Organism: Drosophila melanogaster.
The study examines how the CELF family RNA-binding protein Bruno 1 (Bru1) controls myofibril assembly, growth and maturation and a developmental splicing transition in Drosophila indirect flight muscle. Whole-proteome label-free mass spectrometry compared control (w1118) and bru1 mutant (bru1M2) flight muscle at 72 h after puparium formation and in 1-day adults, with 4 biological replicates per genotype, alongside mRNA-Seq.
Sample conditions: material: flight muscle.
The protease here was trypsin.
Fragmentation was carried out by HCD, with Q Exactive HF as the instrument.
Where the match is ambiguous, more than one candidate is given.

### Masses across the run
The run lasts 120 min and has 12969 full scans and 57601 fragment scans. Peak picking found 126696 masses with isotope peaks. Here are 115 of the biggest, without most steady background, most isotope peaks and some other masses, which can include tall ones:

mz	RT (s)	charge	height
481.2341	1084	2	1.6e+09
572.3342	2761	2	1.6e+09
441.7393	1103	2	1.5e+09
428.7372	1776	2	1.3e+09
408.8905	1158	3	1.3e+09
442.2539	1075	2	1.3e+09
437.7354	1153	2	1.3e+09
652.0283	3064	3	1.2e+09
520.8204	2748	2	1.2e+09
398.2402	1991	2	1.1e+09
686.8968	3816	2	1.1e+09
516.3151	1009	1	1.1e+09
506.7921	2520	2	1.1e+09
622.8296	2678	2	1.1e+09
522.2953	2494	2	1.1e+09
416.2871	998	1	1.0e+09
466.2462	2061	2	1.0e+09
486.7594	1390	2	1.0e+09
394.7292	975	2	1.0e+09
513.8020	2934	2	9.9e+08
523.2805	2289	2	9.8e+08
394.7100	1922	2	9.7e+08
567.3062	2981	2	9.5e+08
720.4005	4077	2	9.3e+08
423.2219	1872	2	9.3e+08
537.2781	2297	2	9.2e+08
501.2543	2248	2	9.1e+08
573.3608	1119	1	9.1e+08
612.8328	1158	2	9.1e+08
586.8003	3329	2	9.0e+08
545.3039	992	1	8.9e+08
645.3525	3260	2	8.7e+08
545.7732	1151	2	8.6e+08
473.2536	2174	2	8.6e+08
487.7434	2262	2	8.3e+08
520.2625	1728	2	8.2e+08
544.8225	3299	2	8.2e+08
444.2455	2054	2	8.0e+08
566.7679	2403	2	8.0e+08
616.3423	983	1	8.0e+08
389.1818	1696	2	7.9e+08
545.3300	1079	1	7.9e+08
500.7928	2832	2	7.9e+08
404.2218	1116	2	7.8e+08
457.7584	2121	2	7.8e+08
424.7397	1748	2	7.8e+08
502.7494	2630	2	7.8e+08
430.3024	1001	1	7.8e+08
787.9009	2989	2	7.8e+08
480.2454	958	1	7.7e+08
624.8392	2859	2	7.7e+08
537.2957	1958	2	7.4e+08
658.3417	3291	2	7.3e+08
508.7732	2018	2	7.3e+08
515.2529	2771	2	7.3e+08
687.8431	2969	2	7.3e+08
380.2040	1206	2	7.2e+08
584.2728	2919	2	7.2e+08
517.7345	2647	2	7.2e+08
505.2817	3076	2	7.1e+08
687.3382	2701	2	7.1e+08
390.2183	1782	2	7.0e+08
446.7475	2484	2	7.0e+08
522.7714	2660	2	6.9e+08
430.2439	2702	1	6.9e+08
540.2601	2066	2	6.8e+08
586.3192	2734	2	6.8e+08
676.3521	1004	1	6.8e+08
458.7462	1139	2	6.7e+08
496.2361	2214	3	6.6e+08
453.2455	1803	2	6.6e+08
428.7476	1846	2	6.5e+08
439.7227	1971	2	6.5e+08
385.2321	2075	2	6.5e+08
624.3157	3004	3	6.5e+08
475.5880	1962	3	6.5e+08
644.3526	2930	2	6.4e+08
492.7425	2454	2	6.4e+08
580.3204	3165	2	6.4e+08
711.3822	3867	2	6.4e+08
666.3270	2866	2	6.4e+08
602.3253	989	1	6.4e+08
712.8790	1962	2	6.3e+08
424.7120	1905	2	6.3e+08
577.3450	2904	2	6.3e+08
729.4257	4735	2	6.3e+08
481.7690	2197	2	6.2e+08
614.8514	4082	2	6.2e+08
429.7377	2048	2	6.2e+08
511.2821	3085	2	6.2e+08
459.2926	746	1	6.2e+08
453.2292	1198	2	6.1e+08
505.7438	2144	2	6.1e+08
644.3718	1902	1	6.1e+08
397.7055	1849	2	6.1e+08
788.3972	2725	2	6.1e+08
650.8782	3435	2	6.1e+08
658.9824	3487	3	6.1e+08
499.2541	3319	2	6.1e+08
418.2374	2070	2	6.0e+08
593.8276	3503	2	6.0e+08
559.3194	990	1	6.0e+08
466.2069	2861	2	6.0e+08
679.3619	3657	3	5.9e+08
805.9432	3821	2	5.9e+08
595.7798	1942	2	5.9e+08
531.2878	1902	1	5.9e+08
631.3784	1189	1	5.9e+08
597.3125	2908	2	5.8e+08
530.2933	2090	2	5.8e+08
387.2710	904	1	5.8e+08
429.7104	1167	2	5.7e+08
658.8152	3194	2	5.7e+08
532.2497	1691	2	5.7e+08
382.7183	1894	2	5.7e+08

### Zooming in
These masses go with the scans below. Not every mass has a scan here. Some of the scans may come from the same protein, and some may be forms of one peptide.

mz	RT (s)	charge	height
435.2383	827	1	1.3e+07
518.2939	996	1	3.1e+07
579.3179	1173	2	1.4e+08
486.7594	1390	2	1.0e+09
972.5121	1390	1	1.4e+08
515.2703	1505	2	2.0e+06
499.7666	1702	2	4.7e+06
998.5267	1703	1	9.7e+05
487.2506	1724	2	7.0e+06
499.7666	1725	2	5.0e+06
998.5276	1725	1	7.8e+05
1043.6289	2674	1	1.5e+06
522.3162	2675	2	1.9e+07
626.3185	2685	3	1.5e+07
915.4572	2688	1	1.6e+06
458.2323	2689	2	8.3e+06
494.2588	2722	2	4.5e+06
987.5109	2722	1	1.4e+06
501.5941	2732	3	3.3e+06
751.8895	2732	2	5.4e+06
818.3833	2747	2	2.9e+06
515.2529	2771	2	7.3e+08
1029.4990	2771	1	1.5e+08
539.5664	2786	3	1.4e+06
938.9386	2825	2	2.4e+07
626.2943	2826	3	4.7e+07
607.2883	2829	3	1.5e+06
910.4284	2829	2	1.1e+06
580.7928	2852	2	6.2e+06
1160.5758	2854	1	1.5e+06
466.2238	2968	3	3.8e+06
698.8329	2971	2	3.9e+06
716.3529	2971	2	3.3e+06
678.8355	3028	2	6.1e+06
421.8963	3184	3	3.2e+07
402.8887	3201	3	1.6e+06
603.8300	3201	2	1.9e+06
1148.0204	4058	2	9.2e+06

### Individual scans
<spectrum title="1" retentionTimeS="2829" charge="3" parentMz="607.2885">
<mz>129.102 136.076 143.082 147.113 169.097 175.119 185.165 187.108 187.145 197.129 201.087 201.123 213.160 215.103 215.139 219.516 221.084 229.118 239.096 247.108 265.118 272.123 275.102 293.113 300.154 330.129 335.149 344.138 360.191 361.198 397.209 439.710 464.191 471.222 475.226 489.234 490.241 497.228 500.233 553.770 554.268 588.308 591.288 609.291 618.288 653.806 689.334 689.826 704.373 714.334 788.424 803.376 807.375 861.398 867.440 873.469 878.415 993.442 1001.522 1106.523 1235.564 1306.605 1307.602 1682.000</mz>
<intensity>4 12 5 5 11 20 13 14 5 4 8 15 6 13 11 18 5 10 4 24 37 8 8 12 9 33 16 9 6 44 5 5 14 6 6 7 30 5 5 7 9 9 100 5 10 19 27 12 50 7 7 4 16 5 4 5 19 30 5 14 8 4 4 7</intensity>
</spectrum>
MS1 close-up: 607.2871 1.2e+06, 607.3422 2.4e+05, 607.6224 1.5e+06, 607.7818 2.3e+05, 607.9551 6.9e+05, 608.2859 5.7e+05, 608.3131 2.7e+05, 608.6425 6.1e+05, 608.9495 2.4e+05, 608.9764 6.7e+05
Fragment matches: 175.119 [y1]; 187.108 [a2]; 215.103 [b2]; 272.123 [int(AAE)]; 300.154 [int(DLA)]; 330.129 [b3]; 335.149 [y2]; 439.710 [y7^2]; 464.191 [y3]; 497.228 [y8^2]; 553.770 [y9^2]; 554.268 [y9^2 isotope]; 609.291 [y10-H2O^2]; 618.288 [y10^2]; 653.806 [y11^2]; 689.334 [y12^2]; 714.334 [b7]; 803.376 [y14^2]; 807.375 [y6]; 861.398 [y7-NH3]; 878.415 [y7]; 993.442 [y8]; 1106.523 [y9]; 1235.564 [y10]; 1306.605 [y11]; 1307.602 [y11 isotope]
Matches:
1. VDDLAAELDASQKEC[Carbamidomethyl]R | 0.99
Source protein: Myosin heavy chain, muscle (Mhc, P05661)

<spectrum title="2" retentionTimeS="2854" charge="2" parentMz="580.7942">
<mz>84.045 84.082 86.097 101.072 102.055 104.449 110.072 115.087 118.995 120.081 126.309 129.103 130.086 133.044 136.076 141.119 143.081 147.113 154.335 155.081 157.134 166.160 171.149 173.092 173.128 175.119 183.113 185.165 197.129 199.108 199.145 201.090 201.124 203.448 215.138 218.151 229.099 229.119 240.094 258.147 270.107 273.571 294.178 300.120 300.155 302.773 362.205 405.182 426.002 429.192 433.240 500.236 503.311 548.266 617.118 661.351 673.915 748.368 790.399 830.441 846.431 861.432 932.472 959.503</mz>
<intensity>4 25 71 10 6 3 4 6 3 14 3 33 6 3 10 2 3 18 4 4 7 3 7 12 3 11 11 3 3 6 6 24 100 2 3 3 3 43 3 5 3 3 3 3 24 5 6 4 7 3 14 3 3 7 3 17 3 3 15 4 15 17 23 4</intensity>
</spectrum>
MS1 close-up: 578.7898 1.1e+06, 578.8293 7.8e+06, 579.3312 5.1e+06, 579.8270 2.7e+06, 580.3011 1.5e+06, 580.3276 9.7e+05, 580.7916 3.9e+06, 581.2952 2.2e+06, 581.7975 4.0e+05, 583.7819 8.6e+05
Fragment matches: 84.045 [E-H2O immonium]; 84.082 [K-NH3 immonium]; 86.097 [L/I immonium]; 101.072 [Q immonium]; 102.055 [E immonium]; 115.087 [int(AA-CO)]; 129.103 [y1-H2O]; 130.086 [y1-NH3]; 143.081 [int(AA)]; 147.113 [y1]; 201.124 [a2]; 229.119 [b2]; 258.147 [y2-NH3]; 300.155 [b3]; 362.205 [y3]; 433.240 [y4]; 500.236 [b5]; 548.266 [y5]; 661.351 [y6]; 790.399 [y7]; 861.432 [y8]; 932.472 [y9]
Matches:
1. DLAAELDASQK | 0.99
Source protein: Myosin heavy chain, muscle (Mhc, P05661)

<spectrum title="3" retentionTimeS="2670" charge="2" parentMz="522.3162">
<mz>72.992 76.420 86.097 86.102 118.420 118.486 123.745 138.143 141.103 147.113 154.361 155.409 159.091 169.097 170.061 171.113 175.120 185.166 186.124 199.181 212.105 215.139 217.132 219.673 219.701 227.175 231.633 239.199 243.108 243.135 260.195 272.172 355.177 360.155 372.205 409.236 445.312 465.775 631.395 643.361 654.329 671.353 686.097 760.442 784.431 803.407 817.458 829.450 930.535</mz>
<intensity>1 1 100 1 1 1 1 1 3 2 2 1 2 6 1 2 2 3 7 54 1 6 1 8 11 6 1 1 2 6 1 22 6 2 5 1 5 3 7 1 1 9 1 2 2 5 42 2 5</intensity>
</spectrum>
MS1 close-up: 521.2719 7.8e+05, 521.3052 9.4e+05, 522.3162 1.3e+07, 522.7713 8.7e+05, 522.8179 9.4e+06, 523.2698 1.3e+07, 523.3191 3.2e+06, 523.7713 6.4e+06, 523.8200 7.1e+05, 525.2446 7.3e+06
Fragment matches: 86.097 [L/I immonium]; 147.113 [y1]; 159.091 [W immonium]; 171.113 [int(IG)]; 199.181 [a2]; 227.175 [b2]; 260.195 [y2]; 372.205 [y5-NH3^2]; 409.236 [y6^2]; 445.312 [y3]; 465.775 [y7^2]; 631.395 [y4]; 760.442 [y5]; 784.431 [b6]; 817.458 [y6]; 930.535 [y7]
Matches:
1. IIGEWK[Carbamidomethyl]LK | 0.90
Source protein: Myosin heavy chain, muscle (Mhc, P05661)

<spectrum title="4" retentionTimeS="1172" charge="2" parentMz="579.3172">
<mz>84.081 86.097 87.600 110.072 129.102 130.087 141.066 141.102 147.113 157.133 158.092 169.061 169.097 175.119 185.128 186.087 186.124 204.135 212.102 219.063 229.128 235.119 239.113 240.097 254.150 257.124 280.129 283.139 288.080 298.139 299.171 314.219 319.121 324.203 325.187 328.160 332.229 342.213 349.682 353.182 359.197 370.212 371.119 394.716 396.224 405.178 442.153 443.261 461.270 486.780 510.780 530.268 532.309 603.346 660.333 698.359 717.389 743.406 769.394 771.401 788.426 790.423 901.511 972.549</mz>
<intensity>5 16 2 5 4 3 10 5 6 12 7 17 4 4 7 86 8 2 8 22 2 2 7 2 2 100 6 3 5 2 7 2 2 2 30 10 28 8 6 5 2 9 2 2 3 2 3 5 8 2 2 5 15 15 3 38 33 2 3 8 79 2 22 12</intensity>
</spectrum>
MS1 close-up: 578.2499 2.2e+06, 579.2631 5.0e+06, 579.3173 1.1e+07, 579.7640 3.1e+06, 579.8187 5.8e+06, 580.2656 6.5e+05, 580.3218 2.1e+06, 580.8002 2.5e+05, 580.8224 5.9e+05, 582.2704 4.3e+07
Fragment matches: 84.081 [K-NH3 immonium]; 86.097 [L/I immonium]; 129.102 [y1-H2O]; 130.087 [y1-NH3]; 147.113 [y1]; 157.133 [int(AI-CO)]; 158.092 [a2]; 169.061 [b2-NH3]; 185.128 [int(AI)]; 186.087 [b2]; 229.128 [a3]; 239.113 [b3-H2O]; 240.097 [b3-NH3]; 257.124 [b3]; 299.171 [int(NAI)]; 314.219 [y2-H2O]; 328.160 [int(ANAA)]; 332.229 [y2]; 342.213 [a4]; 353.182 [b4-NH3]; 359.197 [y6^2]; 370.212 [b4]; 394.716 [y7^2]; 443.261 [y3-H2O]; 461.270 [y3]; 486.780 [y9^2]; 532.309 [y4]; 603.346 [y5]; 717.389 [y6]; 771.401 [y7-NH3]; 788.426 [y7]; 901.511 [y8]; 972.549 [y9]
Matches:
1. ANAIANAAEK[Carbamidomethyl]K | 0.75
Source protein: Myosin heavy chain, muscle (Mhc, P05661), if the peptide is right

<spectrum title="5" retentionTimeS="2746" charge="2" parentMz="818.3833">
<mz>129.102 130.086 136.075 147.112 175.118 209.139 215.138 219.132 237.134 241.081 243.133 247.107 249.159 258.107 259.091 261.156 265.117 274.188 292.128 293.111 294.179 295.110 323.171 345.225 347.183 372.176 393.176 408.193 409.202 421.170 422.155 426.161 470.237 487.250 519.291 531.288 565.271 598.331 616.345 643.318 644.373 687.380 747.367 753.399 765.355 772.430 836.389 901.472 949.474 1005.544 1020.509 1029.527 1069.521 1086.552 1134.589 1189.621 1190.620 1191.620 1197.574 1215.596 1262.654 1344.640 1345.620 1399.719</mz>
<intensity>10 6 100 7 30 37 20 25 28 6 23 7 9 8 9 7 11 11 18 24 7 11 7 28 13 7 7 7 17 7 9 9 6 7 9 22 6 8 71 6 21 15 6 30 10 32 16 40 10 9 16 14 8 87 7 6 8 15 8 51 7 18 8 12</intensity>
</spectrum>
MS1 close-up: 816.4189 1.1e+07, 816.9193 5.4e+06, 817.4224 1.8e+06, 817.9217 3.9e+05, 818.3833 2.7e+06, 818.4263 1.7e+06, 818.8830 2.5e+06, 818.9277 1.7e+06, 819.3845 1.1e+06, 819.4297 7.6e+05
Fragment matches: 136.075 [Y immonium]; 175.118 [y1]; 241.081 [int(EE-H2O)]; 258.107 [int(QE)]; 259.091 [int(EE)]; 265.117 [int(YE-CO)]; 274.188 [y2]; 292.128 [b3]; 293.111 [int(YE)]; 345.225 [y3]; 393.176 [a4]; 421.170 [b4]; 422.155 [int(YEE)]; 531.288 [y4]; 644.373 [y5]; 772.430 [y6]; 901.472 [y7]; 1029.527 [y8]; 1069.521 [y9-NH3]; 1086.552 [y9]; 1197.574 [y10-H2O]; 1215.596 [y10]; 1344.640 [y11]
Matches:
1. GAYEEGQEQLE[Carbamidomethyl]AVR | 0.90
Source protein: Myosin heavy chain, muscle (Mhc, P05661)

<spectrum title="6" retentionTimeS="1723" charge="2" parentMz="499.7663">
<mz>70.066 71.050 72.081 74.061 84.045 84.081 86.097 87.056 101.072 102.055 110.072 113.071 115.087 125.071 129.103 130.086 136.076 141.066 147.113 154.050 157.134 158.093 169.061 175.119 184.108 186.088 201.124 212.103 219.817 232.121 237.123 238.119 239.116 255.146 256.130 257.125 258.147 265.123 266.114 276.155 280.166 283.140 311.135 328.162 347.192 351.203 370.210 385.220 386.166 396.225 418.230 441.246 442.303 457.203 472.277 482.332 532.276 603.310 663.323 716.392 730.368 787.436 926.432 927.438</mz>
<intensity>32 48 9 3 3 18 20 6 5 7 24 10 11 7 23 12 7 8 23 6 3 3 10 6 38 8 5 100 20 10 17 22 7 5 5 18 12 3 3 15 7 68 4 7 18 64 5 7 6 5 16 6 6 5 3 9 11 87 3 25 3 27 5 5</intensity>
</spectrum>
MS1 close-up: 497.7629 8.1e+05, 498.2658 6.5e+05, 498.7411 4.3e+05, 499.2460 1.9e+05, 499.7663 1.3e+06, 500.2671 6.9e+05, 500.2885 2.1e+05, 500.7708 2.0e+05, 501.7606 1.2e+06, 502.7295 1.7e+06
Fragment matches: 70.066 [a1]; 84.045 [E-H2O immonium]; 84.081 [K-NH3 immonium]; 86.097 [L/I immonium]; 87.056 [N immonium]; 102.055 [E immonium]; 129.103 [y1-H2O]; 130.086 [y1-NH3]; 147.113 [y1]; 158.093 [int(NA-CO)]; 184.108 [a2]; 186.088 [int(NA)]; 212.103 [b2]; 255.146 [a3]; 257.125 [int(ANA)]; 258.147 [y2-H2O]; 266.114 [b3-NH3]; 276.155 [y2]; 283.140 [b3]; 328.162 [int(ANAA)]; 347.192 [y3]; 370.210 [int(NAIA)]; 386.166 [int(NAAE)]; 396.225 [b4]; 418.230 [y4]; 532.276 [y5]; 603.310 [y6]; 716.392 [y7]; 787.436 [y8]
Matches:
1. [Delta:H(2)C(2)]-ANAIANAAEK | 0.85
Source protein: Myosin heavy chain, muscle (Mhc, P05661)

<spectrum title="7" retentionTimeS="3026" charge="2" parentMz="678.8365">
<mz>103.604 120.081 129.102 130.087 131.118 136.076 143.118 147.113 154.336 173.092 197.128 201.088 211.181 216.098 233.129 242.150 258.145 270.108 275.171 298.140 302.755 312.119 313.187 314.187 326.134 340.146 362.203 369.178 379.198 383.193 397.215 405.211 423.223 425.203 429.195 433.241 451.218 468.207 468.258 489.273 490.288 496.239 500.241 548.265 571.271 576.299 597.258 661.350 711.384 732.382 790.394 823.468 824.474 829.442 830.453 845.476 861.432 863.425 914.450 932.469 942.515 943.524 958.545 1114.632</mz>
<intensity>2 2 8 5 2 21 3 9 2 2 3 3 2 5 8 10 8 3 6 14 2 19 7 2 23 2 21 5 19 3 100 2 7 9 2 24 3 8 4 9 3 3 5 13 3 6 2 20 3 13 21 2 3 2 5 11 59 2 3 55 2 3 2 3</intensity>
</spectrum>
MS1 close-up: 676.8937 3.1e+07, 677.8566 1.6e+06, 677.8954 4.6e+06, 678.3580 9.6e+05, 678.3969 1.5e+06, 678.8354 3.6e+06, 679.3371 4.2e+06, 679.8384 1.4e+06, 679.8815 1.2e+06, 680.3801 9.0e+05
Fragment matches: 129.102 [y1-H2O]; 130.087 [y1-NH3]; 147.113 [y1]; 173.092 [int(AE-CO)]; 201.088 [int(AE)]; 216.098 [int(SQ)]; 258.145 [y2-NH3]; 275.171 [y2]; 312.119 [b3]; 326.134 [int(D[Dehydrated]DL)]; 362.203 [y3]; 425.203 [b4]; 429.195 [int(AELD)]; 433.241 [y4]; 496.239 [b5]; 548.265 [y5]; 661.350 [y6]; 790.394 [y7]; 861.432 [y8]; 914.450 [y9-H2O]; 932.469 [y9]
Matches:
1. VD[Dehydrated]DLAAELDASQK | 0.45
2. VDD[Dehydrated]LAAELDASQK | 0.45
Localization is not certain.
Source protein: Myosin heavy chain, muscle (Mhc, P05661)

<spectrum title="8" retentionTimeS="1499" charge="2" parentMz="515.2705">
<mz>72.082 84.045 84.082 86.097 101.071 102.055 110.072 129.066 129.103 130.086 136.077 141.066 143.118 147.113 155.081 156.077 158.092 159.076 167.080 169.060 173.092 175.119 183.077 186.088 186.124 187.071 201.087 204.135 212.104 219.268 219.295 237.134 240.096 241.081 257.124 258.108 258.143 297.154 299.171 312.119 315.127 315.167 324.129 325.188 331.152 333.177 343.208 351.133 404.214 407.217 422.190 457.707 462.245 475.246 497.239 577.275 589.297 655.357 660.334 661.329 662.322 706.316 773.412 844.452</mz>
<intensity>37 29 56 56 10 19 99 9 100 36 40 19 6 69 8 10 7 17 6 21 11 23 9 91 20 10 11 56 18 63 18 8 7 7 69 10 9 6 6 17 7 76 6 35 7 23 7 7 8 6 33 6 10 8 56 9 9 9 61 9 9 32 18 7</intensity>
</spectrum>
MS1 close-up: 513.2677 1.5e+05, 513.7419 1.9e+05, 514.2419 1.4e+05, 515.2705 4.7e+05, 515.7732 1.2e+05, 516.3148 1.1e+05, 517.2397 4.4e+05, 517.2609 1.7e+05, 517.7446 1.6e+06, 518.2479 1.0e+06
Fragment matches: 84.082 [K-NH3 immonium]; 86.097 [L/I immonium]; 129.103 [y1-H2O]; 130.086 [y1-NH3]; 147.113 [y1]; 158.092 [a2]; 169.060 [b2-NH3]; 186.088 [b2]; 240.096 [b3-NH3]; 257.124 [b3]; 299.171 [int(NAI)]; 315.167 [y2-H2O]; 333.177 [y2]; 404.214 [y3]; 475.246 [y4]; 589.297 [y5]; 660.334 [y6]; 773.412 [y7]; 844.452 [y8]
Matches:
1. ANAIANAAE[Carbamidomethyl]K | 0.70
Source protein: Myosin heavy chain, muscle (Mhc, P05661), if the peptide is right

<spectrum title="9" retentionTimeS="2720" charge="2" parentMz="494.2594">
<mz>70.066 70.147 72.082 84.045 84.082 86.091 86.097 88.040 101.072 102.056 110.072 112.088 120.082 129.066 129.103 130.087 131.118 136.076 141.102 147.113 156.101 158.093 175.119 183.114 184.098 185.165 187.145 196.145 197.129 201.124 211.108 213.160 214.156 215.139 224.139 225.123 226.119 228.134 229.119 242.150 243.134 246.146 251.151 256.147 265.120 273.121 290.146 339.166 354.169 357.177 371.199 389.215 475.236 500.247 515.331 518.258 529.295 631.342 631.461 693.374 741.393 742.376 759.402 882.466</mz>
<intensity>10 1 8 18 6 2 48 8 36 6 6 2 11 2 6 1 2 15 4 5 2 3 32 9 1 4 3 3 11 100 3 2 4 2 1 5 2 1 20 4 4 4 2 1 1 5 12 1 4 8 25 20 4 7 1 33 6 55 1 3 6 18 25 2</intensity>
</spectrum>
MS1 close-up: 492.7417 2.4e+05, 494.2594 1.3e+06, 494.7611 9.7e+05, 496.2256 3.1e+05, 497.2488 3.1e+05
Fragment matches: 72.082 [V immonium]; 84.045 [E-H2O immonium]; 86.097 [L/I immonium]; 88.040 [a1]; 101.072 [Q immonium]; 102.056 [E immonium]; 112.088 [R-NH3 immonium]; 158.093 [y1-NH3]; 175.119 [y1]; 201.124 [a2]; 211.108 [b2-H2O]; 214.156 [int(LQ-CO)]; 215.139 [int(LE-CO)]; 225.123 [int(LE-H2O)]; 229.119 [b2]; 242.150 [int(LQ)]; 243.134 [int(LE)]; 273.121 [y2-NH3]; 290.146 [y2]; 339.166 [b3-H2O]; 357.177 [b3]; 389.215 [y3]; 500.247 [y4-H2O]; 518.258 [y4]; 631.342 [y5]; 741.393 [y6-H2O]; 742.376 [y6-NH3]; 759.402 [y6]
Matches:
1. DLQLEVDR | 0.99
Source protein: Myosin heavy chain, muscle (Mhc, P05661)

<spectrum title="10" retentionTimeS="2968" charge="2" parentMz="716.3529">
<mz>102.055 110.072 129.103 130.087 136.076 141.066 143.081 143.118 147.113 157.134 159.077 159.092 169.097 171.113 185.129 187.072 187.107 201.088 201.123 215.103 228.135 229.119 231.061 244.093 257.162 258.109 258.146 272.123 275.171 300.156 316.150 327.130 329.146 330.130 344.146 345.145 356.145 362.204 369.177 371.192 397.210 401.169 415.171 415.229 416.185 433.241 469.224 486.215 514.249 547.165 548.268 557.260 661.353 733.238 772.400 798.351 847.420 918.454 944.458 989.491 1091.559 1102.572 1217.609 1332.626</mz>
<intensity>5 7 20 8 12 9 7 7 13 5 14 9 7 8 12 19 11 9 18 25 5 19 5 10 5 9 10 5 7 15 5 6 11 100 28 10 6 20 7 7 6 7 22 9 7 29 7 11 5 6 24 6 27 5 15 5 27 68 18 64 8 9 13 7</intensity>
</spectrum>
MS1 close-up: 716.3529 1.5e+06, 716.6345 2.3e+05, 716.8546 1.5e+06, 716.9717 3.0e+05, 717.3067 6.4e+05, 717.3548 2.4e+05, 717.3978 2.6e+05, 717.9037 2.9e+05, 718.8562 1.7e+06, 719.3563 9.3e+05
Compared with scan 2, the neutral mass is about 271.12 Da heavier. The peaks in common include scan 2's y1, y3, y4, y5 and y6.
Fragment matches: 129.103 [y1-H2O]; 130.087 [y1-NH3]; 141.066 [int(AS-H2O)]; 143.081 [int(AA)]; 147.113 [y1]; 157.134 [int(LA-CO)]; 159.077 [int(AS)]; 185.129 [int(LA)]; 187.072 [int(DA)]; 187.107 [a2]; 201.123 [int(DL-CO)]; 215.103 [b2]; 229.119 [int(DL)]; 231.061 [int(DD)]; 257.162 [y2-H2O]; 258.109 [int(AE[Carbamidomethyl])]; 258.146 [y2-NH3]; 275.171 [y2]; 300.156 [int(E[Carbamidomethyl]L)]; 329.146 [int(AAE[Carbamidomethyl])]; 330.130 [b3]; 344.146 [int(DDL)]; 362.204 [y3]; 371.192 [int(AE[Carbamidomethyl]L)]; 415.229 [y4-H2O]; 433.241 [y4]; 514.249 [b5]; 548.268 [y5]; 661.353 [y6]; 847.420 [y7]; 918.454 [y8]; 989.491 [y9]; 1102.572 [y10]; 1217.609 [y11]; 1332.626 [y12]
Matches:
1. VDDLAAE[Carbamidomethyl]LDASQK | 0.90
Source protein: Myosin heavy chain, muscle (Mhc, P05661)

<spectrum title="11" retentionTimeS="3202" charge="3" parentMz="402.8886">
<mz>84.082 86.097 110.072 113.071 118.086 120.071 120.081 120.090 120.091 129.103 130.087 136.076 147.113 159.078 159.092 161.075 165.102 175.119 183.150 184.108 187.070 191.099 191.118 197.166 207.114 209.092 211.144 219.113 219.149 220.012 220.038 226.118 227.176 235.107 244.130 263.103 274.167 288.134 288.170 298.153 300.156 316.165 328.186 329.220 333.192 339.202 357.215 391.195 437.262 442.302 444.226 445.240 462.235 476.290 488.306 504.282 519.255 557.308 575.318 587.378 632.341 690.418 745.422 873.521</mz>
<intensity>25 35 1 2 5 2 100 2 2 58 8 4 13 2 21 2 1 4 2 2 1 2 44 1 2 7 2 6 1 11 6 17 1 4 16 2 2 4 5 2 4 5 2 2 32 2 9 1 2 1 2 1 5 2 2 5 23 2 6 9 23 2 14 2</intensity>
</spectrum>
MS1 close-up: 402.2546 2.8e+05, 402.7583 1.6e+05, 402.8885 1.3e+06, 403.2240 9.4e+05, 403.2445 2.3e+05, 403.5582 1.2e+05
Fragment matches: 84.082 [K-NH3 immonium]; 86.097 [L/I immonium]; 120.081 [F immonium]; 129.103 [y1-H2O]; 130.087 [y1-NH3]; 147.113 [y1]; 159.078 [int(GE-CO)]; 159.092 [W immonium]; 187.070 [int(GE)]; 191.118 [a2]; 219.113 [b2]; 227.176 [int(II)]; 235.107 [int(FD-CO)]; 244.130 [int(DK)]; 263.103 [int(FD)]; 300.156 [int(IGE)]; 316.165 [y2-NH3]; 333.192 [y2]; 357.215 [int(DKI)]; 391.195 [int(FDK)]; 437.262 [y7^2]; 444.226 [b4-H2O]; 462.235 [b4]; 504.282 [int(FDKI)]; 519.255 [y4]; 557.308 [b5-H2O]; 575.318 [b5]; 632.341 [y5]; 745.422 [b7]; 873.521 [y7]
Matches:
1. AFDKIIGEWK | 0.99
Source protein: Myosin heavy chain, muscle (Mhc, P05661)

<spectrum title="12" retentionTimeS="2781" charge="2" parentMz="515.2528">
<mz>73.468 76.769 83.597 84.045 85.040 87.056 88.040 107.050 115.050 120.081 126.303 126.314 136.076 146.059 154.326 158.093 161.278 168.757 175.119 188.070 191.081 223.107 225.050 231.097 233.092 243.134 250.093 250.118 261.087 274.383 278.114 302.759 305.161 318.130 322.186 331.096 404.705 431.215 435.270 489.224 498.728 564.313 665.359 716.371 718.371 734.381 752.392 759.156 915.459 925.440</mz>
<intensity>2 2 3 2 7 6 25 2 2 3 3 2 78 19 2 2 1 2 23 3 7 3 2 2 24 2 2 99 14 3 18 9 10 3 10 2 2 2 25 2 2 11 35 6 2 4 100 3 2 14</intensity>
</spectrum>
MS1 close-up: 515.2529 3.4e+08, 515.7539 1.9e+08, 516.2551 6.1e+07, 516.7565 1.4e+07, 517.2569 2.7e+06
Fragment matches: 84.045 [E-H2O immonium]; 87.056 [a1]; 120.081 [F immonium]; 136.076 [Y immonium]; 158.093 [y1-NH3]; 175.119 [y1]; 231.097 [int(TE)]; 243.134 [int(EL)]; 250.118 [a2]; 261.087 [b2-NH3]; 278.114 [b2]; 305.161 [y2-NH3]; 318.130 [int(STE)]; 322.186 [y2]; 431.215 [int(STEL)]; 435.270 [y3]; 564.313 [y4]; 665.359 [y5]; 734.381 [y6-H2O]; 752.392 [y6]; 915.459 [y7]
Matches:
1. NYSTELFR | 0.99
Source protein: Myosin heavy chain, muscle (Mhc, P05661)

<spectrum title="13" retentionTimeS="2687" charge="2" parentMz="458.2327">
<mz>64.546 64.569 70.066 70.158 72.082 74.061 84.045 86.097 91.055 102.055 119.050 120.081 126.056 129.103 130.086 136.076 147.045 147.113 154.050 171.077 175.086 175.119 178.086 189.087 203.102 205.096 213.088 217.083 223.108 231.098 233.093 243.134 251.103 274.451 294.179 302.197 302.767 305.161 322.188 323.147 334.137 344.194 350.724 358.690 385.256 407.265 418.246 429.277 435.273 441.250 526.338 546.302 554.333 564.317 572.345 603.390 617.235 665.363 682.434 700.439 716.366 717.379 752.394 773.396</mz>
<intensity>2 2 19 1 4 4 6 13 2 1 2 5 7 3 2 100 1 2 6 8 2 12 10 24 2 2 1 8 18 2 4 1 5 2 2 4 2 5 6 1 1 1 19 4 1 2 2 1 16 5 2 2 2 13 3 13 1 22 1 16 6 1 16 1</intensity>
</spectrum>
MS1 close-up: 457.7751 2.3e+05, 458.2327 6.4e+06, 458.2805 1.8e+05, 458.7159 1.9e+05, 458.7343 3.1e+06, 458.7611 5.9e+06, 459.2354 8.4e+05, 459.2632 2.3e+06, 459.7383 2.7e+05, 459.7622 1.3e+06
Compared with scan 12, the neutral mass is about 114.04 Da lighter. Recurring here: scan 12's y1, y2, y3, y4, y5 and y6.
Fragment matches: 74.061 [T immonium]; 84.045 [E-H2O immonium]; 86.097 [L/I immonium]; 102.055 [E immonium]; 120.081 [F immonium]; 136.076 [Y immonium]; 171.077 [int(ST-H2O)]; 175.119 [y1]; 189.087 [int(ST)]; 203.102 [int(TE-CO)]; 213.088 [int(TE-H2O)]; 223.108 [a2]; 231.098 [int(TE)]; 233.093 [b2-H2O]; 243.134 [int(EL)]; 251.103 [b2]; 305.161 [y2-NH3]; 322.188 [y2]; 334.137 [b3-H2O]; 418.246 [y3-NH3]; 435.273 [y3]; 546.302 [y4-H2O]; 564.317 [y4]; 665.363 [y5]; 752.394 [y6]
Matches:
1. YSTELFR | 0.99
Source protein: Myosin heavy chain, muscle (Mhc, P05661)

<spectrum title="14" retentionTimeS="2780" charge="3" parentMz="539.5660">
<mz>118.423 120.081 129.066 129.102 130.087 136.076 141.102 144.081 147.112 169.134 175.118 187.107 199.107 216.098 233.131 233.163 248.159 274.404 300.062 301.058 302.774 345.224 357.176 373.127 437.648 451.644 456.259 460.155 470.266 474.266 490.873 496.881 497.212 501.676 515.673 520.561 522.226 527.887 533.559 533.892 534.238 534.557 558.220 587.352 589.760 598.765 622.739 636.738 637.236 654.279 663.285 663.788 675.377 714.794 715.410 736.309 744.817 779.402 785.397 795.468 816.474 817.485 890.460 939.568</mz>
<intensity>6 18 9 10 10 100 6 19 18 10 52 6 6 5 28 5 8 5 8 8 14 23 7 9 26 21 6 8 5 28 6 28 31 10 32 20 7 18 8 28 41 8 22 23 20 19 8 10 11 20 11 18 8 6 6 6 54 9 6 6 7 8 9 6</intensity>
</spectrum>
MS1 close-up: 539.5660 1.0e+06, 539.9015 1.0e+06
Fragment matches: 129.066 [b2]; 136.076 [Y immonium]; 175.118 [y1]; 345.224 [y3]; 456.259 [y4-H2O]; 474.266 [y4]; 496.881 [y12^3]; 497.212 [y12^3 isotope]; 520.561 [y13^3]; 533.559 [parent-H2O^3]; 533.892 [parent-NH3^3]; 534.238 [y9^2]; 587.352 [y5]; 589.760 [y10-H2O^2]; 598.765 [y10^2]; 654.279 [y11-H2O^2]; 663.285 [y11^2]; 715.410 [y6]; 736.309 [y12-NH3^2]; 744.817 [y12^2]
Matches:
1. GAYEEGQEQLEAVR plus a calcium ion in place of two protons (+37.947 Da), site not determined | 0.90
Source protein: Myosin heavy chain, muscle (Mhc, P05661)

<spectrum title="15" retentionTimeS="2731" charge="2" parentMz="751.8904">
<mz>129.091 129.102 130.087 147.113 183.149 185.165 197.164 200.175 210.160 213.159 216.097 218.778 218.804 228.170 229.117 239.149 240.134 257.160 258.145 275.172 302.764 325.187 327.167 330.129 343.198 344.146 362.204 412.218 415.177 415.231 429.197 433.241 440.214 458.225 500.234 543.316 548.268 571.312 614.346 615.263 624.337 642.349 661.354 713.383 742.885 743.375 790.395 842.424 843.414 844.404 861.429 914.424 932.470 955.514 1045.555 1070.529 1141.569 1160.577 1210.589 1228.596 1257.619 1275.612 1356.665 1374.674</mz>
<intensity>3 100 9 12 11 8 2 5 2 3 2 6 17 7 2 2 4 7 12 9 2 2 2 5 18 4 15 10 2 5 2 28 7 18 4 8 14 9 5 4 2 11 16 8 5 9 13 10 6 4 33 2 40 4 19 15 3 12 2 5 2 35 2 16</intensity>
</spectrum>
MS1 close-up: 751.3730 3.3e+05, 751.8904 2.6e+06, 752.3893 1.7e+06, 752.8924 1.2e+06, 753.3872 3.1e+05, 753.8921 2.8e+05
Relative to scan 10, the neutral mass is about 71.08 Da heavier. Recurring here: that scan's y1, y2, y3, y4, y5 and y6.
Fragment matches: 129.102 [y1-H2O]; 130.087 [y1-NH3]; 147.113 [y1]; 200.175 [a2]; 210.160 [b2-H2O]; 216.097 [int(SQ)]; 228.170 [b2]; 229.117 [int(DL)]; 257.160 [y2-H2O]; 258.145 [y2-NH3]; 275.172 [y2]; 325.187 [b3-H2O]; 330.129 [int(VDD)]; 343.198 [b3]; 344.146 [int(DDL)]; 362.204 [y3]; 415.231 [y4-H2O]; 429.197 [int(AELD)]; 433.241 [y4]; 440.214 [b4-H2O]; 458.225 [b4]; 543.316 [a5]; 548.268 [y5]; 571.312 [b5]; 624.337 [b6-H2O]; 642.349 [b6]; 661.354 [y6]; 713.383 [b7]; 742.885 [parent-H2O^2]; 743.375 [parent-NH3^2]; 790.395 [y7]; 842.424 [b8]; 843.414 [y8-H2O]; 844.404 [y8-NH3]; 861.429 [y8]; 932.470 [y9]; 955.514 [b9]; 1045.555 [y10]; 1070.529 [b10]; 1141.569 [b11]; 1160.577 [y11]; 1210.589 [b12-H2O]; 1228.596 [b12]; 1275.612 [y12]; 1356.665 [b13]; 1374.674 [y13]
Matches:
1. KVDDLAAELDASQK | 0.99
Source protein: Myosin heavy chain, muscle (Mhc, P05661)

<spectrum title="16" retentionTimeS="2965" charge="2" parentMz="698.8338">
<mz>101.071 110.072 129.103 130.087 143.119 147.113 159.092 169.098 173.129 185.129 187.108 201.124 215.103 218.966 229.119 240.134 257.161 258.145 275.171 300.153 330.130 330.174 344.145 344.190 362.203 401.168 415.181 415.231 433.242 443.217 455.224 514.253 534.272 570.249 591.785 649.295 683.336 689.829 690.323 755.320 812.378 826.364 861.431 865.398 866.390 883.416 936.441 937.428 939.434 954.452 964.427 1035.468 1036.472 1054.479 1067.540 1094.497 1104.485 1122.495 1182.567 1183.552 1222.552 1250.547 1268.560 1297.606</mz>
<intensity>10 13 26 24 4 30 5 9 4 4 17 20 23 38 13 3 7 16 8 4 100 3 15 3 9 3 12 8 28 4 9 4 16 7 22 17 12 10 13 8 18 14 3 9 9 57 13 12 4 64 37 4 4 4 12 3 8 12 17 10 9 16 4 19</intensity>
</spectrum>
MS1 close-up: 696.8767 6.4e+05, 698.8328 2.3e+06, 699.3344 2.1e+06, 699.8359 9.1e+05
Compared with scan 10, this peptide measures about 35.04 Da lighter. Shared peaks include that scan's b2, b3, b5, y1, y2, y3 and y4. Moved by the same mass: scan 10's y7 to 812.378, y8 to 883.416, y9 to 954.452, y10 to 1067.540, y11 to 1182.567.
Fragment matches: 101.071 [Q immonium]; 129.103 [y1-H2O]; 130.087 [y1-NH3]; 147.113 [y1]; 185.129 [int(LA)]; 187.108 [a2]; 201.124 [int(DL-CO)]; 215.103 [b2]; 229.119 [int(DL)]; 257.161 [y2-H2O]; 258.145 [y2-NH3]; 275.171 [y2]; 300.153 [int(DLA)]; 330.130 [b3]; 344.145 [int(DDL)]; 344.190 [y3-H2O]; 362.203 [y3]; 415.181 [int(DDLA)]; 415.231 [y4-H2O]; 433.242 [y4]; 443.217 [b4]; 514.253 [b5]; 534.272 [y10^2]; 570.249 [y5]; 591.785 [y11^2]; 649.295 [y12^2]; 683.336 [y6]; 689.829 [parent-H2O^2]; 690.323 [parent-NH3^2]; 812.378 [y7]; 865.398 [y8-H2O]; 866.390 [y8-NH3]; 883.416 [y8]; 936.441 [y9-H2O]; 937.428 [y9-NH3]; 954.452 [y9]; 964.427 [b9]; 1035.468 [b10]; 1036.472 [b10 isotope]; 1067.540 [y10]; 1094.497 [a11]; 1104.485 [b11-H2O]; 1122.495 [b11]; 1182.567 [y11]; 1222.552 [a12]; 1250.547 [b12]; 1297.606 [y12]
Matches:
1. VDDLAAELDASQK and a sodium ion in place of a proton (+21.982 Da), position not fixed by the fragments | 0.90
Source protein: Myosin heavy chain, muscle (Mhc, P05661)

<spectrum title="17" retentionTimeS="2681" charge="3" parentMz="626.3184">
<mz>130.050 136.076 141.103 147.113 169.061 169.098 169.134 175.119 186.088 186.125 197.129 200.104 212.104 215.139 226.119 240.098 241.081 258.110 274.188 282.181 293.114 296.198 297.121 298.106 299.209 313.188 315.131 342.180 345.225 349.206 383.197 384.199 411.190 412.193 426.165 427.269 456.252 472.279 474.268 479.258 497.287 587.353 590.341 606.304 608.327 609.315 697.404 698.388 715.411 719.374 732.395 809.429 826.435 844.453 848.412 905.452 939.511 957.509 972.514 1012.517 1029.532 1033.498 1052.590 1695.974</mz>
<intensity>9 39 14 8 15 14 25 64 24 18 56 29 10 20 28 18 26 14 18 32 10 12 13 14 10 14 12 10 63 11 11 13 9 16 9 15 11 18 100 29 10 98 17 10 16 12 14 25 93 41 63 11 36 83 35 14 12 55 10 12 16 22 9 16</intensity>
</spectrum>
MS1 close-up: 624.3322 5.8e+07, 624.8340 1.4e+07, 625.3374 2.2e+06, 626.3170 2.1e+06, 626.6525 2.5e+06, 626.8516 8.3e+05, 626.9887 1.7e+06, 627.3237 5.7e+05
Against scan 5, the neutral mass is about 241.18 Da heavier. Recurring here: scan 5's y1, y2 and y3.
Fragment matches: 136.076 [Y immonium]; 141.103 [b2-H2O^2]; 175.119 [y1]; 186.088 [int(GQ)]; 240.098 [int(QE-H2O)]; 258.110 [int(QE)]; 274.188 [y2]; 282.181 [b2-NH3]; 293.114 [int(YE)]; 297.121 [int(EGQ-H2O)]; 299.209 [b2]; 315.131 [int(EGQ)]; 345.225 [y3]; 349.206 [y6-H2O^2]; 427.269 [b4]; 474.268 [y4]; 587.353 [y5]; 697.404 [y6-H2O]; 698.388 [y6-NH3]; 715.411 [y6]; 719.374 [b6]; 844.453 [y7]; 848.412 [b7]; 972.514 [y8]; 1012.517 [y9-NH3]; 1029.532 [y9]; 1033.498 [b9]
Matches:
1. LK[Carbamidomethyl]GAYEEGQEQLEAVR | 0.60
2. [Carbamidomethyl]-LKGAYEEGQEQLEAVR | 0.10
Localization is not certain.
Source protein: Myosin heavy chain, muscle (Mhc, P05661), if the peptide is right

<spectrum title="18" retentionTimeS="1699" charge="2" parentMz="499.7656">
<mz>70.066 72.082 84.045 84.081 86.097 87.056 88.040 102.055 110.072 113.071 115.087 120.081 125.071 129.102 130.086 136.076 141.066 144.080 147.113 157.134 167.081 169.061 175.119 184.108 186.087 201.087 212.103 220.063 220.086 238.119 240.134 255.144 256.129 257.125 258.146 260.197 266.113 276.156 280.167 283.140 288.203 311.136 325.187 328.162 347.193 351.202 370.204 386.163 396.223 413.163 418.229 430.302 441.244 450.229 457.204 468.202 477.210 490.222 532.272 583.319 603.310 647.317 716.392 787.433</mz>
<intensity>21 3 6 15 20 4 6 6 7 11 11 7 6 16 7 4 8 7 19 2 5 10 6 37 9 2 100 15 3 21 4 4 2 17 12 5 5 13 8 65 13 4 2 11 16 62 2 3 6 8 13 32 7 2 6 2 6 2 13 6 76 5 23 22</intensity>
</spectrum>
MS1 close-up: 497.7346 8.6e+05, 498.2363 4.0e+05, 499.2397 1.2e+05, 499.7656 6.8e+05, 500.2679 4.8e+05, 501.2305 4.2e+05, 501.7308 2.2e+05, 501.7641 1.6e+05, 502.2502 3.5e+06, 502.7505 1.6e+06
The same precursor as scan 6 and at about the same time. Recurring here: that scan's y1, y2, y3, y4, y5, y6, y7 and y8.
Fragment matches: 70.066 [a1]; 84.045 [E-H2O immonium]; 84.081 [K-NH3 immonium]; 86.097 [L/I immonium]; 87.056 [N immonium]; 102.055 [E immonium]; 129.102 [y1-H2O]; 130.086 [y1-NH3]; 147.113 [y1]; 184.108 [a2]; 186.087 [int(NA)]; 201.087 [int(AE)]; 212.103 [b2]; 255.144 [a3]; 257.125 [int(ANA)]; 258.146 [y2-H2O]; 266.113 [b3-NH3]; 276.156 [y2]; 283.140 [b3]; 328.162 [int(ANAA)]; 347.193 [y3]; 396.223 [b4]; 418.229 [y4]; 450.229 [b5-NH3]; 532.272 [y5]; 603.310 [y6]; 716.392 [y7]; 787.433 [y8]
Matches:
1. [Delta:H(2)C(2)]-ANAIANAAEK | 0.85
Source protein: Myosin heavy chain, muscle (Mhc, P05661)

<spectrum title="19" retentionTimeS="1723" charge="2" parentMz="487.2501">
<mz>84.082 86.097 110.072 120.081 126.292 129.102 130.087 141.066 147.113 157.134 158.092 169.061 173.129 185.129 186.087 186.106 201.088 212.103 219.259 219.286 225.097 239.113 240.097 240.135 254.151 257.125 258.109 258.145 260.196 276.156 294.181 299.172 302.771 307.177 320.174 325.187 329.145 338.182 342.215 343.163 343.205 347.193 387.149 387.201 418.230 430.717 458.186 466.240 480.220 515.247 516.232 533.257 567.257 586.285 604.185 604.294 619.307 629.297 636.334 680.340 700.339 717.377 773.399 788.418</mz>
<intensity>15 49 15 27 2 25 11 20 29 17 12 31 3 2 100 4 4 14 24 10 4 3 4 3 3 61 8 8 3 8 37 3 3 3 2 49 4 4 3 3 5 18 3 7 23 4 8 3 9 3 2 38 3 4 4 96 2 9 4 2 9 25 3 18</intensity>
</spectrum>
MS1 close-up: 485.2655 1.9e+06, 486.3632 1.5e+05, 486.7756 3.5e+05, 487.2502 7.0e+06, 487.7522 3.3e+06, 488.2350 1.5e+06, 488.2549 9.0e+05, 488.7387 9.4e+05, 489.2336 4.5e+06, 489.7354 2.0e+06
Compared with scan 18, the neutral mass is about 25.03 Da lighter. Recurring here: that scan's y1, y2, y3 and y4.
Fragment matches: 84.082 [K-NH3 immonium]; 86.097 [L/I immonium]; 129.102 [y1-H2O]; 130.087 [y1-NH3]; 147.113 [y1]; 157.134 [int(AI-CO)]; 158.092 [a2]; 169.061 [b2-NH3]; 185.129 [int(AI)]; 186.087 [b2]; 201.088 [int(AE)]; 239.113 [b3-H2O]; 240.097 [b3-NH3]; 257.125 [b3]; 258.109 [int(AN[Deamidated]A)]; 258.145 [y2-H2O]; 276.156 [y2]; 299.172 [int(NAI)]; 329.145 [int(AN[Deamidated]AA)]; 347.193 [y3]; 387.149 [int(N[Deamidated]AAE)]; 418.230 [y4]; 515.247 [y5-H2O]; 516.232 [y5-NH3]; 533.257 [y5]; 586.285 [y6-H2O]; 604.294 [y6]; 680.340 [b8-H2O]; 717.377 [y7]; 788.418 [y8]
Matches:
1. ANAIAN[Deamidated]AAEK | 0.99
Source protein: Myosin heavy chain, muscle (Mhc, P05661)

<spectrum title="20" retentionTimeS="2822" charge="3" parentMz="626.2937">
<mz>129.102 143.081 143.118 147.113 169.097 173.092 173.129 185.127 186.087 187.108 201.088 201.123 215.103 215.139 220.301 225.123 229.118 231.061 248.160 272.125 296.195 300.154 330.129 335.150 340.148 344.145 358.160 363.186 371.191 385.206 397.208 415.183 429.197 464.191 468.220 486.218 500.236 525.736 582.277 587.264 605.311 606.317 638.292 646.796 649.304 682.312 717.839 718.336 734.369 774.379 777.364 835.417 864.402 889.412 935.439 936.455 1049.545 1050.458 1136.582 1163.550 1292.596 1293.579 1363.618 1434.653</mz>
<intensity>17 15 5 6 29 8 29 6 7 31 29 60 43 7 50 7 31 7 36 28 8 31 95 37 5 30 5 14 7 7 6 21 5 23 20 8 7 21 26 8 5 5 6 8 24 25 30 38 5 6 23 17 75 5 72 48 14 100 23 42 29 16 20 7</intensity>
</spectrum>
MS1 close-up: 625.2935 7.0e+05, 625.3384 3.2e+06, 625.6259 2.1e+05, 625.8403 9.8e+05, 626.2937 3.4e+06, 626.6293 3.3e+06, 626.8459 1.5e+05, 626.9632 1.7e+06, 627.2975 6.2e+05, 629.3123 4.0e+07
Compared with scan 1, this peptide measures about 57.02 Da heavier. Shared peaks include scan 1's b2, b3, y2 and y3. Shifted by that mass, divided by the ion's charge: scan 1's y6 to 864.402, y7 to 935.439, y7^2 to 468.220, y8 to 1050.458, y8^2 to 525.736.
Fragment matches: 143.081 [int(AA)]; 173.092 [int(AE-CO)]; 185.127 [int(LA)]; 187.108 [a2]; 201.088 [int(AE)]; 201.123 [int(DL-CO)]; 215.103 [b2]; 229.118 [int(DL)]; 231.061 [int(DD)]; 272.125 [int(AAE)]; 300.154 [int(DLA)]; 330.129 [b3]; 335.150 [y2]; 340.148 [int(ELD-H2O)]; 344.145 [int(DDL)]; 358.160 [int(ELD)]; 371.191 [int(DLAA)]; 385.206 [int(LAAE)]; 415.183 [int(DDLA)]; 429.197 [int(AELD)]; 464.191 [y3]; 468.220 [y7^2]; 525.736 [y8^2]; 582.277 [y9^2]; 638.292 [y10-NH3^2]; 646.796 [y10^2]; 649.304 [y4]; 682.312 [y11^2]; 717.839 [y12^2]; 718.336 [y12^2 isotope]; 774.379 [y13^2]; 777.364 [y5]; 864.402 [y6]; 889.412 [y15^2]; 935.439 [y7]; 1050.458 [y8]; 1163.550 [y9]; 1292.596 [y10]; 1363.618 [y11]; 1434.653 [y12]
Matches:
1. VDDLAAELDASQK[Carbamidomethyl]EC[Carbamidomethyl]R | 0.90
Source protein: Myosin heavy chain, muscle (Mhc, P05661)

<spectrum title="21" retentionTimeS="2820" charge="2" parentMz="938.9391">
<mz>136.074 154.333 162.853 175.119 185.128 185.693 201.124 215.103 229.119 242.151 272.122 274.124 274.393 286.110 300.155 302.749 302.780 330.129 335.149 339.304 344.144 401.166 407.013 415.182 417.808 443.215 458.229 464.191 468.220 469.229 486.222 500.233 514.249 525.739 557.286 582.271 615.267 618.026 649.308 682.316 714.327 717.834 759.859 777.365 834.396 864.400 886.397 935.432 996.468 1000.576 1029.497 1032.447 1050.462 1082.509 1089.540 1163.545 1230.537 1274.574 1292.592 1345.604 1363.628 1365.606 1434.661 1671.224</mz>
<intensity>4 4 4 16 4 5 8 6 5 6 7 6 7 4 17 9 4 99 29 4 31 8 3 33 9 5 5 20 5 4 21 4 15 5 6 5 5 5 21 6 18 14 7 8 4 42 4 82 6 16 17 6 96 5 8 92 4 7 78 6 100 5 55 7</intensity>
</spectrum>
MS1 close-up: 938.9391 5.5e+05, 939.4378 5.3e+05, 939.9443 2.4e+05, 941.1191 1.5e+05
Same neutral mass as scan 20, at another charge and at about the same time. Shared peaks include scan 20's y8^2, y9, y9^2, y10, y11, y11^2, y12 and y12^2.
Fragment matches: 175.119 [y1]; 185.128 [int(LA)]; 201.124 [int(DL-CO)]; 215.103 [b2]; 229.119 [int(DL)]; 272.122 [int(AAE)]; 300.155 [int(DLA)]; 330.129 [b3]; 335.149 [y2]; 344.144 [int(DDL)]; 415.182 [int(DDLA)]; 443.215 [b4]; 464.191 [y3]; 514.249 [b5]; 525.739 [y8^2]; 582.271 [y9^2]; 649.308 [y4]; 682.316 [y11^2]; 714.327 [b7]; 717.834 [y12^2]; 777.365 [y5]; 864.400 [y6]; 935.432 [y7]; 1032.447 [y8-H2O]; 1050.462 [y8]; 1163.545 [y9]; 1274.574 [y10-H2O]; 1292.592 [y10]; 1345.604 [y11-H2O]; 1363.628 [y11]; 1434.661 [y12]
Matches:
1. VDDLAAELDASQK[Carbamidomethyl]EC[Carbamidomethyl]R | 0.90
Source protein: Myosin heavy chain, muscle (Mhc, P05661)

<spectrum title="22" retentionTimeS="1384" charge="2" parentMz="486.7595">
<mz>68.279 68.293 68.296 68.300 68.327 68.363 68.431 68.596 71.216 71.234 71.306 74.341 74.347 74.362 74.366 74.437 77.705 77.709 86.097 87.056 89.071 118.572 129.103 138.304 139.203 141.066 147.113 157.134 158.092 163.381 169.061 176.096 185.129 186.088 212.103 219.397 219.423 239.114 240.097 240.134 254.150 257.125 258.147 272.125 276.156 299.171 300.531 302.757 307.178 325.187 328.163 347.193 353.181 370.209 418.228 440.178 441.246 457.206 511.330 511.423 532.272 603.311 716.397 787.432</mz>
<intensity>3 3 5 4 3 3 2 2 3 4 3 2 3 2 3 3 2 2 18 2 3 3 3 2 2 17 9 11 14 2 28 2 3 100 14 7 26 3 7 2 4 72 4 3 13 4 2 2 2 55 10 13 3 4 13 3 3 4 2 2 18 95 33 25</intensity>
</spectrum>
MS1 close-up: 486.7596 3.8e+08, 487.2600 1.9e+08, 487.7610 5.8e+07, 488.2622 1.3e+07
Compared with scan 19, the neutral mass is about 0.98 Da lighter. Recurring here: that scan's b2, b3, y1, y2, y3 and y4. Shifted by that mass: scan 19's y5 to 532.272, y6 to 603.311, y7 to 716.397, y8 to 787.432.
Fragment matches: 86.097 [L/I immonium]; 87.056 [N immonium]; 129.103 [y1-H2O]; 147.113 [y1]; 157.134 [int(AI-CO)]; 158.092 [a2]; 169.061 [b2-NH3]; 185.129 [int(AI)]; 186.088 [b2]; 239.114 [b3-H2O]; 240.097 [b3-NH3]; 257.125 [b3]; 258.147 [y2-H2O]; 272.125 [int(AAE)]; 276.156 [y2]; 299.171 [int(NAI)]; 328.163 [int(ANAA)]; 347.193 [y3]; 353.181 [b4-NH3]; 370.209 [b4]; 418.228 [y4]; 441.246 [b5]; 532.272 [y5]; 603.311 [y6]; 716.397 [y7]; 787.432 [y8]
Matches:
1. ANAIANAAEK | 0.99
Source protein: Myosin heavy chain, muscle (Mhc, P05661)

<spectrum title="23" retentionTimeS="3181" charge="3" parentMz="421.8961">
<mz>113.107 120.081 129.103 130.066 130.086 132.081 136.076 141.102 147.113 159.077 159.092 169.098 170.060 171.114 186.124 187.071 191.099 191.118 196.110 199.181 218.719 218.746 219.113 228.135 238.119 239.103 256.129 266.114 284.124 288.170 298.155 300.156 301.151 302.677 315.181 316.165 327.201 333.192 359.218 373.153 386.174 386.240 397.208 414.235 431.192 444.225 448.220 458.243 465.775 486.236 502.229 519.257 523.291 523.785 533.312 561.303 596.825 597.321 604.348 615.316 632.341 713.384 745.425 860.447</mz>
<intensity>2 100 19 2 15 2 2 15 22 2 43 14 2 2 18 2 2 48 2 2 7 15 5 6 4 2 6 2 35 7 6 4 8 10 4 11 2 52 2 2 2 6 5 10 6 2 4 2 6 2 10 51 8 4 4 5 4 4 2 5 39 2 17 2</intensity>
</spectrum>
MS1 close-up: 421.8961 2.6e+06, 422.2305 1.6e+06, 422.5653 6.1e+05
Relative to scan 11, the neutral mass is about 57.02 Da heavier. The peaks in common include that scan's b2, y1 and y2. Moved by the same mass, divided by the ion's charge: that scan's b4 to 519.257, b5 to 632.341, y7^2 to 465.775.
Fragment matches: 120.081 [F immonium]; 129.103 [y1-H2O]; 130.086 [y1-NH3]; 147.113 [y1]; 159.077 [int(GE-CO)]; 159.092 [W immonium]; 171.114 [int(IG)]; 187.071 [int(GE)]; 191.118 [a2]; 219.113 [b2]; 300.156 [int(IGE)]; 301.151 [int(DK[Carbamidomethyl])]; 315.181 [y2-H2O]; 316.165 [y2-NH3]; 333.192 [y2]; 373.153 [int(GEW)]; 414.235 [int(DK[Carbamidomethyl]I)]; 444.225 [y3-H2O]; 448.220 [int(FDK[Carbamidomethyl])]; 465.775 [y7^2]; 486.236 [int(IGEW)]; 502.229 [b4-NH3]; 519.257 [b4]; 523.291 [y8^2]; 561.303 [int(FDK[Carbamidomethyl]I)]; 596.825 [y9^2]; 604.348 [a5]; 615.316 [b5-NH3]; 632.341 [b5]; 745.425 [b6]
Matches:
1. AFDK[Carbamidomethyl]IIGEWK | 0.75
Source protein: Myosin heavy chain, muscle (Mhc, P05661), if the peptide is right

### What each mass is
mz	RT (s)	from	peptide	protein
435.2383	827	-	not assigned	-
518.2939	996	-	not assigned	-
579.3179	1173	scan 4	ANAIANAAEK[Carbamidomethyl]K (uncertain)	Mhc, if the peptide is right
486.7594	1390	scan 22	ANAIANAAEK	Mhc
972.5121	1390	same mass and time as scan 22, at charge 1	ANAIANAAEK	Mhc
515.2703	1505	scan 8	ANAIANAAE[Carbamidomethyl]K (uncertain)	Mhc, if the peptide is right
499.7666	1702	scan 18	[Delta:H(2)C(2)]-ANAIANAAEK	Mhc
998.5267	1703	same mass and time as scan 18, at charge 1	[Delta:H(2)C(2)]-ANAIANAAEK	Mhc
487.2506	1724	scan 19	ANAIAN[Deamidated]AAEK	Mhc
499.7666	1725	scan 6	[Delta:H(2)C(2)]-ANAIANAAEK	Mhc
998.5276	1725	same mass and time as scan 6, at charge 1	[Delta:H(2)C(2)]-ANAIANAAEK	Mhc
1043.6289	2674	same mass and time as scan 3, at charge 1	IIGEWK[Carbamidomethyl]LK	Mhc
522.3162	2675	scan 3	IIGEWK[Carbamidomethyl]LK	Mhc
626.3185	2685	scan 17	LK[Carbamidomethyl]GAYEEGQEQLEAVR (uncertain)	Mhc, if the peptide is right
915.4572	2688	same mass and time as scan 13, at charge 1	YSTELFR	Mhc
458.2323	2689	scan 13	YSTELFR	Mhc
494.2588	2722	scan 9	DLQLEVDR	Mhc
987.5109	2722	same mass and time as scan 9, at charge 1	DLQLEVDR	Mhc
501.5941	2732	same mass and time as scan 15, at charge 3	KVDDLAAELDASQK	Mhc
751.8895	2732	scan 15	KVDDLAAELDASQK	Mhc
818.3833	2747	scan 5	GAYEEGQEQLE[Carbamidomethyl]AVR	Mhc
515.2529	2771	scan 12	NYSTELFR	Mhc
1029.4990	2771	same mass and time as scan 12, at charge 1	NYSTELFR	Mhc
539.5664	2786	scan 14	GAYEEGQEQLEAVR plus a calcium ion in place of two protons (+37.947 Da), site not determined	Mhc
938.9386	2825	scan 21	VDDLAAELDASQK[Carbamidomethyl]EC[Carbamidomethyl]R	Mhc
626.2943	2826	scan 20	VDDLAAELDASQK[Carbamidomethyl]EC[Carbamidomethyl]R	Mhc
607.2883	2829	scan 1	VDDLAAELDASQKEC[Carbamidomethyl]R	Mhc
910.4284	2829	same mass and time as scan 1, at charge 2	VDDLAAELDASQKEC[Carbamidomethyl]R	Mhc
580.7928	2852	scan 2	DLAAELDASQK	Mhc
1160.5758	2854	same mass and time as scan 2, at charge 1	DLAAELDASQK	Mhc
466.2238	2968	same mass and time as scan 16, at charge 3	VDDLAAELDASQK and a sodium ion in place of a proton (+21.982 Da), position not fixed by the fragments	Mhc
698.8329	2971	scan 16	VDDLAAELDASQK and a sodium ion in place of a proton (+21.982 Da), position not fixed by the fragments	Mhc
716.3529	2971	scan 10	VDDLAAE[Carbamidomethyl]LDASQK	Mhc
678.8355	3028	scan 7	VD[Dehydrated]DLAAELDASQK (site uncertain)	Mhc
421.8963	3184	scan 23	AFDK[Carbamidomethyl]IIGEWK (uncertain)	Mhc, if the peptide is right
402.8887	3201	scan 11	AFDKIIGEWK	Mhc
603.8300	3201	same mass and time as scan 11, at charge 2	AFDKIIGEWK	Mhc
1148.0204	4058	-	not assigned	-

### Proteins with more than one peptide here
- Scans 1, 2, 3, 5, 6, 7, 9, 10, 11, 12, 13, 14, 15, 16, 18, 19, 20, 21 and 22: 11 peptides of Myosin heavy chain, muscle (Mhc, P05661). These scans cover residues 1426-1443, 1447-1482 and 1485-1498 of its 1962 residues. Scans 4, 8, 17 and 23 may belong here too.